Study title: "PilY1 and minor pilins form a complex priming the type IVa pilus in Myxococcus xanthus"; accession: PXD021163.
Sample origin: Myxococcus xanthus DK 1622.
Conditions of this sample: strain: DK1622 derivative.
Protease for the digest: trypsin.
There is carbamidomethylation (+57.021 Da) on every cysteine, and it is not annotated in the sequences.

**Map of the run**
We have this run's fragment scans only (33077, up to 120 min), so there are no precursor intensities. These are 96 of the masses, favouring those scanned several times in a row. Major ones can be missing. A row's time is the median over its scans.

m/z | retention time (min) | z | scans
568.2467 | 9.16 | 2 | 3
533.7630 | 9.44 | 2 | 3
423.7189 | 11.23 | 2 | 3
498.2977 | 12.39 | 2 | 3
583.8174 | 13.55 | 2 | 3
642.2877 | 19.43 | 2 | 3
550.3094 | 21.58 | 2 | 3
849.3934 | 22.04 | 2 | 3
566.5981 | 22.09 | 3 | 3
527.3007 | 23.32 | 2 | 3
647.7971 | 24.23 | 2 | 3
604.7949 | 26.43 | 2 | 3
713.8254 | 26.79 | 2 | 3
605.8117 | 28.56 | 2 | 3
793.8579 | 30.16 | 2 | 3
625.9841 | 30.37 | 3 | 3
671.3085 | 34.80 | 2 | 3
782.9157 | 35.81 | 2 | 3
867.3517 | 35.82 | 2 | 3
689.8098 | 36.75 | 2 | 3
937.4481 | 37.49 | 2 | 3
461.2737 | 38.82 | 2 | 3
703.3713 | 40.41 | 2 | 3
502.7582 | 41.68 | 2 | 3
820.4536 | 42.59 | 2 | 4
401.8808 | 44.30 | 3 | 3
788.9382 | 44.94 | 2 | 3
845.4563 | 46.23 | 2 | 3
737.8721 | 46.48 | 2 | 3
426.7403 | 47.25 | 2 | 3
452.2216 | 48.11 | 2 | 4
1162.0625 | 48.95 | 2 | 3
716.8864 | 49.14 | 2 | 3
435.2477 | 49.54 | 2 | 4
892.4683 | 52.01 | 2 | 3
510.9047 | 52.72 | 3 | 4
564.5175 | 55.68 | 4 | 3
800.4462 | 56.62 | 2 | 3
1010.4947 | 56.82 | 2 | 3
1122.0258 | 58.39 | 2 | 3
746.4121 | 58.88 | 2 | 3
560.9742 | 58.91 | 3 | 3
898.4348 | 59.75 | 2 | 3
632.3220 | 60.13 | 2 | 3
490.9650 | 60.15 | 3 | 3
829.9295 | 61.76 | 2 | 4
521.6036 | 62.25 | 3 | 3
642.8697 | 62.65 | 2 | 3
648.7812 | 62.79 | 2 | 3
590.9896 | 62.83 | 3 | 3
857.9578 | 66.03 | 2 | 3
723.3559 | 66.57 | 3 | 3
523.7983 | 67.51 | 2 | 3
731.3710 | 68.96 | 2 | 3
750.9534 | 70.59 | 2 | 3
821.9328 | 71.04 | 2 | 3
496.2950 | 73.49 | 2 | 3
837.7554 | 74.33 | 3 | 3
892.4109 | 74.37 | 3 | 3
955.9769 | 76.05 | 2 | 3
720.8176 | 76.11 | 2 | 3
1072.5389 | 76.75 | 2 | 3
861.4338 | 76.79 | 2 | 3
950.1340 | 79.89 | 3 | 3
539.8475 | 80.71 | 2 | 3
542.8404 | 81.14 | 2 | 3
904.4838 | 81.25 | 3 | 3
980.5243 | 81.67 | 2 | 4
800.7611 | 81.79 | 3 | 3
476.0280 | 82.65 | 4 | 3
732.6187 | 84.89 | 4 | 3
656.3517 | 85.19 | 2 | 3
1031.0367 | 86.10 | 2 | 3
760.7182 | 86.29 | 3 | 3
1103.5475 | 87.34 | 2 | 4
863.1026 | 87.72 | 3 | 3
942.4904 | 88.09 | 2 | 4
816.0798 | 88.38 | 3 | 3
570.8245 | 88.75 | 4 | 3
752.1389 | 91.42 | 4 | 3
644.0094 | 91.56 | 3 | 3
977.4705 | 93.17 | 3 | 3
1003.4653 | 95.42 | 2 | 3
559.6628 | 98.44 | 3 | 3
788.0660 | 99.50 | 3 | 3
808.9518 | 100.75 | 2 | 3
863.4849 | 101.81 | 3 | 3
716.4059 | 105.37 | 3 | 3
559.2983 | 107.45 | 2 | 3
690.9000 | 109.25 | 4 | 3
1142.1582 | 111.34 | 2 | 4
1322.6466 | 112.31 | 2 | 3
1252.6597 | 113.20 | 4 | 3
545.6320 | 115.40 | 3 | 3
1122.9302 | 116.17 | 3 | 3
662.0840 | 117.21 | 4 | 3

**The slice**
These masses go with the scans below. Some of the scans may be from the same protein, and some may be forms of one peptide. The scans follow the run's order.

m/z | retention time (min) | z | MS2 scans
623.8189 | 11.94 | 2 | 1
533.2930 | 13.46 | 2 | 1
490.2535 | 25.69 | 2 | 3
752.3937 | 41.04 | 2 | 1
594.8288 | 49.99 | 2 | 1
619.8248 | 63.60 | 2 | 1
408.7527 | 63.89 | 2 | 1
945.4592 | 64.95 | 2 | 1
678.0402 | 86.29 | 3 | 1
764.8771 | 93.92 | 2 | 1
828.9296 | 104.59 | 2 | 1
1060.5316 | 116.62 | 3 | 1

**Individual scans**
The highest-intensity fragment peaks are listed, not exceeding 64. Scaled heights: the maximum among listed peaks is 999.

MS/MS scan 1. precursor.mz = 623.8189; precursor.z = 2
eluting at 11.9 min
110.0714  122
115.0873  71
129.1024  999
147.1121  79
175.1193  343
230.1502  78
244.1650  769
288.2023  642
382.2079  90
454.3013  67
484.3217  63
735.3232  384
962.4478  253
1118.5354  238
Peaks accounted for: 175.12: y1 | 382.21: b4-NH3 | 735.32: y6 | 962.45: y8 | 1118.54: y10
Match: KGVNISQANCR
Confidence in the match: 0.90
Protein: GTP pyrophosphokinase (relA, O52177)

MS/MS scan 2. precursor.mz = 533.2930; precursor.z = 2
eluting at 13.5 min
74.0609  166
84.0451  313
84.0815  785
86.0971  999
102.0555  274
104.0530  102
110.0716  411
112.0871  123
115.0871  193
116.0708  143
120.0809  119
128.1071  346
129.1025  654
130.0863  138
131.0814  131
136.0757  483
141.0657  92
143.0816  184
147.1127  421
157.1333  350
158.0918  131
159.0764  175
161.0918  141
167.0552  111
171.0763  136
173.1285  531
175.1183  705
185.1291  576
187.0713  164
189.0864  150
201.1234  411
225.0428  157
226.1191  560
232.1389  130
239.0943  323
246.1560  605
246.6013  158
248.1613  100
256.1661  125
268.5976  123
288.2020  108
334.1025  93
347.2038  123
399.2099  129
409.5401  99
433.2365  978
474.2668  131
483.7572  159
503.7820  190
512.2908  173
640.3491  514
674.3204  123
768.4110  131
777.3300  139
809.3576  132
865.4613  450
Peaks accounted for: 74.06: immonium T | 84.05: immonium Q-NH3 | 86.10: immonium L/I | 110.07: immonium H | 112.09: immonium R-NH3 | 158.09: y1-NH3 | 173.13: a2 | 175.12: y1 | 201.12: b2 | 399.21: y3 | 433.24: y7^2 | 483.76: y8^2 | 512.29: y4 | 640.35: y5 | 768.41: y6 | 865.46: y7
Match: VTPQQLSHR
Confidence in the match: 0.99
Protein: GTP pyrophosphokinase (relA, O52177)

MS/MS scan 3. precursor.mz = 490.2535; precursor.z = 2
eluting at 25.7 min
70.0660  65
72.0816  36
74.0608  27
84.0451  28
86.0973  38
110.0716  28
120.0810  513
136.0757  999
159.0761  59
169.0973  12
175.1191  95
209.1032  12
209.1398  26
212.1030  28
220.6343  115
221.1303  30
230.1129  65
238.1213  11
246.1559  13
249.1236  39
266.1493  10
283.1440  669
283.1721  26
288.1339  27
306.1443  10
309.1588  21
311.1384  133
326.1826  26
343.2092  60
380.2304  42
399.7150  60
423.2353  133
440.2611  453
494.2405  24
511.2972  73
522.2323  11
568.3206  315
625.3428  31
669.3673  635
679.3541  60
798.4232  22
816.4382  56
Peaks accounted for: 70.07: immonium P | 74.06: immonium T | 120.08: immonium F | 136.08: immonium Y | 159.08: TG internal | 169.10: AP internal | 175.12: y1 | 212.10: TGA-H2O internal | 220.63: y4^2 | 221.13: FT-CO internal | 230.11: TGA internal | 246.16: y2 | 249.12: FT internal | 266.15: APP internal | 283.14: a2 | 288.13: FTG-H2O internal | 306.14: FTG internal | 311.14: b2 | 326.18: y3-NH3 | 343.21: y3 | 399.72: y8-H2O^2 | 423.24: y4-NH3 | 440.26: y4 | 511.30: y5 | 522.23: b5-H2O | 568.32: y6 | 669.37: y7 | 798.42: y8-H2O | 816.44: y8
Match: YFTGAPPAR
Confidence in the match: 0.99
Protein: Protein DfrA (dfrA, O52178)

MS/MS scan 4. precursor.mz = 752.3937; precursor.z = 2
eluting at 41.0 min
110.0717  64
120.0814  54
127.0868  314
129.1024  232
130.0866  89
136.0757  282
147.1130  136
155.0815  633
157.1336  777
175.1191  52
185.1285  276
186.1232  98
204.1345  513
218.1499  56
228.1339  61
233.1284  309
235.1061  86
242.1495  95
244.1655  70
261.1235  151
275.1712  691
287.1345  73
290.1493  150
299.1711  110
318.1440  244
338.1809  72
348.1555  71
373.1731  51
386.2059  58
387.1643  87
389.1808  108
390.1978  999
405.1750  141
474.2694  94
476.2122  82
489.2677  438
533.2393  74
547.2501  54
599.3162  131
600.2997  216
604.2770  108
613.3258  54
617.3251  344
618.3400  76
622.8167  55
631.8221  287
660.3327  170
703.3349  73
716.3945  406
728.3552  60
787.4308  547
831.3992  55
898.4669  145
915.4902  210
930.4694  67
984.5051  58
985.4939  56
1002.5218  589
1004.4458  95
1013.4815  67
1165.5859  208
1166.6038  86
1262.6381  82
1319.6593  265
Peaks accounted for: 127.09: GP-CO internal | 129.10: y1-H2O | 130.09: y1-NH3 | 136.08: immonium Y | 147.11: y1 | 155.08: GP internal | 157.13: a2 | 185.13: b2 | 186.12: y2-H2O | 204.13: y2 | 228.13: VQ internal | 233.13: PY-CO internal | 242.15: b3 | 261.12: PY internal | 275.17: y3 | 287.13: SQA internal | 299.17: QAV internal | 318.14: GPY internal | 348.16: PYS internal | 373.17: y4-NH3 | 386.21: SQAV internal | 390.20: y4 | 405.18: GPYS internal | 476.21: PYSQ internal | 489.27: y5 | 547.25: PYSQA internal | 599.32: y6-H2O | 600.30: y6-NH3 | 617.33: y6 | 622.82: y12-H2O^2 | 631.82: y12^2 | 660.33: y13^2 | 716.39: y7 | 787.43: y8 | 898.47: y9-NH3 | 915.49: y9 | 984.51: y10-H2O | 985.49: y10-NH3 | 1002.52: y10 | 1165.59: y11 | 1262.64: y12 | 1319.66: y13
Match: AIGPYSQAVQVDAGK
Confidence in the match: 0.99
Protein: Protein DfrA (dfrA, O52178)

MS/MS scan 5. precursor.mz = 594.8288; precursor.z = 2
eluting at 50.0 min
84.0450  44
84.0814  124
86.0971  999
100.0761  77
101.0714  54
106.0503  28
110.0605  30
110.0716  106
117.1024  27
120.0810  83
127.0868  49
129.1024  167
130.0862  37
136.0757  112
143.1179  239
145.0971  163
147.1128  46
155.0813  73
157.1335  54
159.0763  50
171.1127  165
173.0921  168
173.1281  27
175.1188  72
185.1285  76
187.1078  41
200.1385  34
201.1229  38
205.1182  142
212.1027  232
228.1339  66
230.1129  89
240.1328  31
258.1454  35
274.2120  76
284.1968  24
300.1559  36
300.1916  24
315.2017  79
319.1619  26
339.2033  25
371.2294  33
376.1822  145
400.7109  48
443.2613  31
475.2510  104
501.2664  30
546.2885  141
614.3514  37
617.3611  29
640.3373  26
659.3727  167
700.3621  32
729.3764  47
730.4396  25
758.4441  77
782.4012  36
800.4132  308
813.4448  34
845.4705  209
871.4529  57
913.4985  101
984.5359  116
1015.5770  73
Peaks accounted for: 84.05: immonium E-H2O | 84.08: immonium K-NH3 | 86.10: immonium L/I | 106.05: y1 | 187.11: y2-H2O | 205.12: y2 | 258.15: y3-H2O | 284.20: IAV internal | 300.16: IDA internal | 315.20: SKV internal | 371.23: y4-H2O | 400.71: b8^2 | 501.27: b5 | 614.35: b6 | 729.38: b7 | 782.40: b8-H2O | 800.41: b8 | 913.50: b9 | 984.54: b10
Match: GSKVEIDAIAVS
Confidence in the match: 0.99
Protein: Protein DfrA (dfrA, O52178)

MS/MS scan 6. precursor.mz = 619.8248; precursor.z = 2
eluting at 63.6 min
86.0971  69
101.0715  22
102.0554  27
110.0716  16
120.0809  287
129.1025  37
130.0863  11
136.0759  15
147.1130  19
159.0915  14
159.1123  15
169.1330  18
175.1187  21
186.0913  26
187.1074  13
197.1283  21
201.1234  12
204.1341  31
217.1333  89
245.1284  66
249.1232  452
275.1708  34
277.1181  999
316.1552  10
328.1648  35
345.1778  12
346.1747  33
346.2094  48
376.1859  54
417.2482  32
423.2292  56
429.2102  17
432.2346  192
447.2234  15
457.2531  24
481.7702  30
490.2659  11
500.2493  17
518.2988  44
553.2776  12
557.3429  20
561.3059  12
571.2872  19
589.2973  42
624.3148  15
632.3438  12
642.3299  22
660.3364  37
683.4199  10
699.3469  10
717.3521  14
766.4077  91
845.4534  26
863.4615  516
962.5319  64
Peaks accounted for: 102.06: immonium E | 120.08: immonium F | 129.10: y1-H2O | 130.09: y1-NH3 | 147.11: y1 | 169.13: VP-CO internal | 187.11: y2-NH3 | 197.13: VP internal | 204.13: y2 | 217.13: PF-CO internal | 245.13: PF internal | 249.12: a2 | 275.17: y3 | 277.12: b2 | 328.16: PFT-H2O internal | 345.18: TTAA internal | 346.17: PFT internal | 346.21: y4 | 376.19: b3 | 417.25: y5 | 423.23: y9-H2O^2 | 432.23: y9^2 | 447.22: PFTT internal | 481.77: y10^2 | 518.30: y6 | 589.30: PFTTAA internal | 766.41: y8 | 845.45: y9-H2O | 863.46: y9 | 962.53: y10
Match: FEVPFTTAAAGK
Confidence in the match: 0.99
Protein: Thiol:disulfide interchange protein DsbD N-terminal domain-containing protein (MXAN_3062, Q1D7V3)

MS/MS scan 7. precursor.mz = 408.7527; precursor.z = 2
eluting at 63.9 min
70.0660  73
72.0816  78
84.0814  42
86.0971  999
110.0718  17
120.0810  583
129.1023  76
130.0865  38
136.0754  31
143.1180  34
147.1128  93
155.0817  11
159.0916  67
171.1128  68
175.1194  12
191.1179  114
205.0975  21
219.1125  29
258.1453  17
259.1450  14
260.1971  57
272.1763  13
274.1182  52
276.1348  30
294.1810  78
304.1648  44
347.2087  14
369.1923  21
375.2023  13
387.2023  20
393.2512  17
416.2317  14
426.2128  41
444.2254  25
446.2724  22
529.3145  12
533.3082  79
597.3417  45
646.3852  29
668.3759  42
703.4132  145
Peaks accounted for: 84.08: immonium K-NH3 | 86.10: immonium L/I | 129.10: y1-H2O | 130.09: y1-NH3 | 143.12: a2 | 147.11: y1 | 159.09: immonium W | 171.11: b2 | 258.15: GIS internal | 260.20: y2 | 274.12: SW internal | 369.19: ISW-H2O internal | 387.20: ISW internal | 444.23: GISW internal | 446.27: y3 | 533.31: y4 | 703.41: y6
Match: LGISWIK
Confidence in the match: 0.99
Protein: GTP pyrophosphokinase (relA, O52177)
Probable second peptide in the scan: FAGFVFK [z=2] - 219.11: b2 | 276.13: b3 | 294.18: y2 | 393.25: y3 | 597.34: y5 | 668.38: y6

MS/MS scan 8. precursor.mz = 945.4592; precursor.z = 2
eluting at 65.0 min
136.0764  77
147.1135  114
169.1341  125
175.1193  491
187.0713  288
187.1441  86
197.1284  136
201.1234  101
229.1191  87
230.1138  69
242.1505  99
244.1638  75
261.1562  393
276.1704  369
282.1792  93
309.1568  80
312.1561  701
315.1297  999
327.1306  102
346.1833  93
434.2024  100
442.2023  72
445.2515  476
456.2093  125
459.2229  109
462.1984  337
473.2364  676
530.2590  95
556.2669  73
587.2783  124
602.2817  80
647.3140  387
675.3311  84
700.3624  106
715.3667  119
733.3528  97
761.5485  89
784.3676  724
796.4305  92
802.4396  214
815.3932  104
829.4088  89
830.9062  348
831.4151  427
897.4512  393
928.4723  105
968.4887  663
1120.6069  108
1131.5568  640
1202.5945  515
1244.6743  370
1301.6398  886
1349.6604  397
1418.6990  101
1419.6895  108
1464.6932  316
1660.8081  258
Peaks accounted for: 136.08: immonium Y | 169.13: PV-CO internal | 175.12: y1 | 197.13: PV internal | 230.11: b3 | 309.16: b4-H2O | 312.16: PVD internal | 346.18: y3 | 445.25: y4 | 459.22: PVDF internal | 530.26: PVDFA internal | 647.31: y6 | 675.33: y12^2 | 784.37: y7 | 830.91: y15^2 | 831.42: y15^2 13C | 897.45: y8 | 968.49: y9 | 1131.56: y10 | 1202.59: y11 | 1349.66: y12 | 1464.69: y13 | 1660.81: y15
Match: GATPVDFAYAIHSDVGNR
Confidence in the match: 0.99
Protein: GTP pyrophosphokinase (relA, O52177)

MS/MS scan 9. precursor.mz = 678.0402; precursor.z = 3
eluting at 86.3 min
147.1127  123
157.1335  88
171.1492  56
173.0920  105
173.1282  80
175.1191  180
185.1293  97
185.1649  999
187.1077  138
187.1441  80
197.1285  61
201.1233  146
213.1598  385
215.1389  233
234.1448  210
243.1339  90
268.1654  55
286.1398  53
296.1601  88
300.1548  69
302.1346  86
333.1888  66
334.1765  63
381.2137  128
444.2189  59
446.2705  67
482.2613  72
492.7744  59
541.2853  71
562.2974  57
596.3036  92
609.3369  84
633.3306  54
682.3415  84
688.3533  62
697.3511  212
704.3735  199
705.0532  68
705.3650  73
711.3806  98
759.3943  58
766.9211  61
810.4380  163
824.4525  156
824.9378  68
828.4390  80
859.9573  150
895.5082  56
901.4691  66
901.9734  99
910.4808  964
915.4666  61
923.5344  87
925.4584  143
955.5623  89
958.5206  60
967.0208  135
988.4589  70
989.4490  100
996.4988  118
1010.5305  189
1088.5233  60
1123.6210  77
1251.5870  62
Peaks accounted for: 147.11: y1 | 157.13: LA-CO internal | 173.09: TA internal | 185.13: LA internal | 185.16: a2 | 187.14: LT-CO internal | 197.13: LT-H2O internal | 213.16: b2 | 215.14: LT internal | 234.14: y2 | 268.17: PGL internal | 300.15: LAD internal | 381.21: y3 | 444.22: TADR internal | 482.26: y4 | 596.30: y5 | 697.35: y6 | 766.92: y14^2 | 859.96: y16^2 | 901.47: y17-H2O^2 | 901.97: y17-NH3^2 | 910.48: y17^2 | 923.53: b9 | 925.46: y8 | 967.02: y18^2 | 996.50: y9
Match: VLTADRPGLLADITNTFSK
Confidence in the match: 0.99
Protein: GTP pyrophosphokinase (relA, O52177)

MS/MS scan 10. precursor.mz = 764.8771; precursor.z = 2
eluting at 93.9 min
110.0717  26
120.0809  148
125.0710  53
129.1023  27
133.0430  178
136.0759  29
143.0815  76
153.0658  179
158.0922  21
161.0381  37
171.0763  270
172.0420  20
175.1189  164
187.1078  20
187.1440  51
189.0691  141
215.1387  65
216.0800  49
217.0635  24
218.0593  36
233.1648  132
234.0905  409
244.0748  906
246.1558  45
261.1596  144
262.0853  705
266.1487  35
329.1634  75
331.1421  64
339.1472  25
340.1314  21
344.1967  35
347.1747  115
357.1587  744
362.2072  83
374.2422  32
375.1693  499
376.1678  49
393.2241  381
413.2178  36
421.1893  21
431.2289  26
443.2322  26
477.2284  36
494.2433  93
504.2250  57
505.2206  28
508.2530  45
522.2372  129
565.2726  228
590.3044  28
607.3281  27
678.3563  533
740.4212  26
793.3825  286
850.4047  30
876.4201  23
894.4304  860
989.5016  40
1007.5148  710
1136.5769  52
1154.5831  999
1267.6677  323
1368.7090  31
Peaks accounted for: 120.08: immonium F | 133.04: a1 | 158.09: y1-NH3 | 175.12: y1 | 187.14: TI-CO internal | 215.14: TI internal | 233.16: IF-CO internal | 234.09: a2 | 244.07: b2-H2O | 246.16: y2 | 261.16: IF internal | 262.09: b2 | 344.20: TIF-H2O internal | 347.17: a3 | 357.16: b3-H2O | 362.21: TIF internal | 374.24: IFL internal | 375.17: b3 | 393.22: y3 | 494.24: a4 | 504.23: b4-H2O | 508.25: y4 | 522.24: b4 | 565.27: y5 | 678.36: y6 | 793.38: y7 | 876.42: y8-H2O | 894.43: y8 | 989.50: y9-H2O | 1007.51: y9 | 1136.58: y10-H2O | 1154.58: y10 | 1267.67: y11 | 1368.71: y12
Match: CTIFLTDLGDFAR
Confidence in the match: 0.99
Protein: Protein DfrA (dfrA, O52178)

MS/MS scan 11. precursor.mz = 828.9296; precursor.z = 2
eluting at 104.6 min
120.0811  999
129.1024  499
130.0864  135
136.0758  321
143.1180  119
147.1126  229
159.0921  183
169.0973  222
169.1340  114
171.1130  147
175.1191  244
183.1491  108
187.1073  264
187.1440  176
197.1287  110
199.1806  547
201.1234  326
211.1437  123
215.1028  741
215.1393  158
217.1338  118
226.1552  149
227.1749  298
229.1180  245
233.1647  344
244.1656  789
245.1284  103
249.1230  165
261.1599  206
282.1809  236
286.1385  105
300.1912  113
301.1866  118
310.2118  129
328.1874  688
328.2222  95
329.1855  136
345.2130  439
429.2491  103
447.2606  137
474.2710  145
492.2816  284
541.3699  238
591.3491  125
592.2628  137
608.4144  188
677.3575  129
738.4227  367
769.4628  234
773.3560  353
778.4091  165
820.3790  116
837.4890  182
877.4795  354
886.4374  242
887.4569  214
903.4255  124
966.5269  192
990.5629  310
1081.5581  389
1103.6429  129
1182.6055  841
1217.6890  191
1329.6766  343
Peaks accounted for: 120.08: immonium F | 129.10: y1-H2O | 130.09: y1-NH3 | 147.11: y1 | 187.11: a2 | 201.12: DL-CO internal | 215.10: b2 | 226.16: y2-H2O | 229.12: DL internal | 233.16: LF-CO internal | 244.17: y2 | 249.12: FT internal | 261.16: LF internal | 300.19: a3 | 328.19: b3 | 345.21: y3 | 474.27: y4-H2O | 492.28: y4 | 591.35: y5 | 738.42: y6 | 820.38: b7 | 837.49: y7 | 966.53: y8 | 1081.56: y9 | 1182.61: y10 | 1329.68: y11
Match: VDLFTDEVFVFTPK
Confidence in the match: 0.99
Protein: GTP pyrophosphokinase (relA, O52177)

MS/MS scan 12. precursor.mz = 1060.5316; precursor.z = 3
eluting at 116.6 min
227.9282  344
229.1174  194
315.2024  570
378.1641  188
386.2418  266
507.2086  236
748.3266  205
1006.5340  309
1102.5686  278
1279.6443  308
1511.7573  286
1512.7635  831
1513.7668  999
Peaks accounted for: 315.20: y3 | 386.24: y4 | 1006.53: y10 | 1102.57: y11-NH3 | 1279.64: y12
Match: AAQGTSVSVIADDFTGPVALCISYGDVVAPAK
Confidence in the match: 0.25
Other possibilities: TQMPIHSLERVGYSYASALLGFEWQAPK (confidence 0.25); none of these (confidence 0.50)
Different peptides fit this precursor.
Protein: Large ribosomal subunit protein uL10 (rplJ, Q1D7U5), if the peptide is right

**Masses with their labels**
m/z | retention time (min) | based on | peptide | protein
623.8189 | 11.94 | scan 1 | KGVNISQANCR | relA
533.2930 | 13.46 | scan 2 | VTPQQLSHR | relA
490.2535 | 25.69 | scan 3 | YFTGAPPAR | dfrA
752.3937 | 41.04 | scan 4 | AIGPYSQAVQVDAGK | dfrA
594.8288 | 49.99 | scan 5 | GSKVEIDAIAVS | dfrA
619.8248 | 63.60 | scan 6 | FEVPFTTAAAGK | Thiol:disulfide interchange protein DsbD N-terminal domain-containing protein (Q1D7V3)
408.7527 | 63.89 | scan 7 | LGISWIK | relA
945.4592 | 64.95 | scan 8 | GATPVDFAYAIHSDVGNR | relA
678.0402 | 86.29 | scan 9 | VLTADRPGLLADITNTFSK | relA
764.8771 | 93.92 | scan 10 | CTIFLTDLGDFAR | dfrA
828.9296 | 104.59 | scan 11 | VDLFTDEVFVFTPK | relA
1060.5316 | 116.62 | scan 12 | AAQGTSVSVIADDFTGPVALCISYGDVVAPAK (only a guess) | rplJ, if the peptide is right

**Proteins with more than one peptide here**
- Scans 1, 2, 7, 8, 9 and 11: 6 peptides of GTP pyrophosphokinase (relA, O52177). These scans cover residues 194-200, 401-414, 423-440, 554-562 and 688-717 of its 757 residues.
- Scans 3, 4, 5 and 10: 4 peptides of Protein DfrA (dfrA, O52178). These scans cover residues 17-31, 81-93, 101-109 and 120-131 of its 131 residues.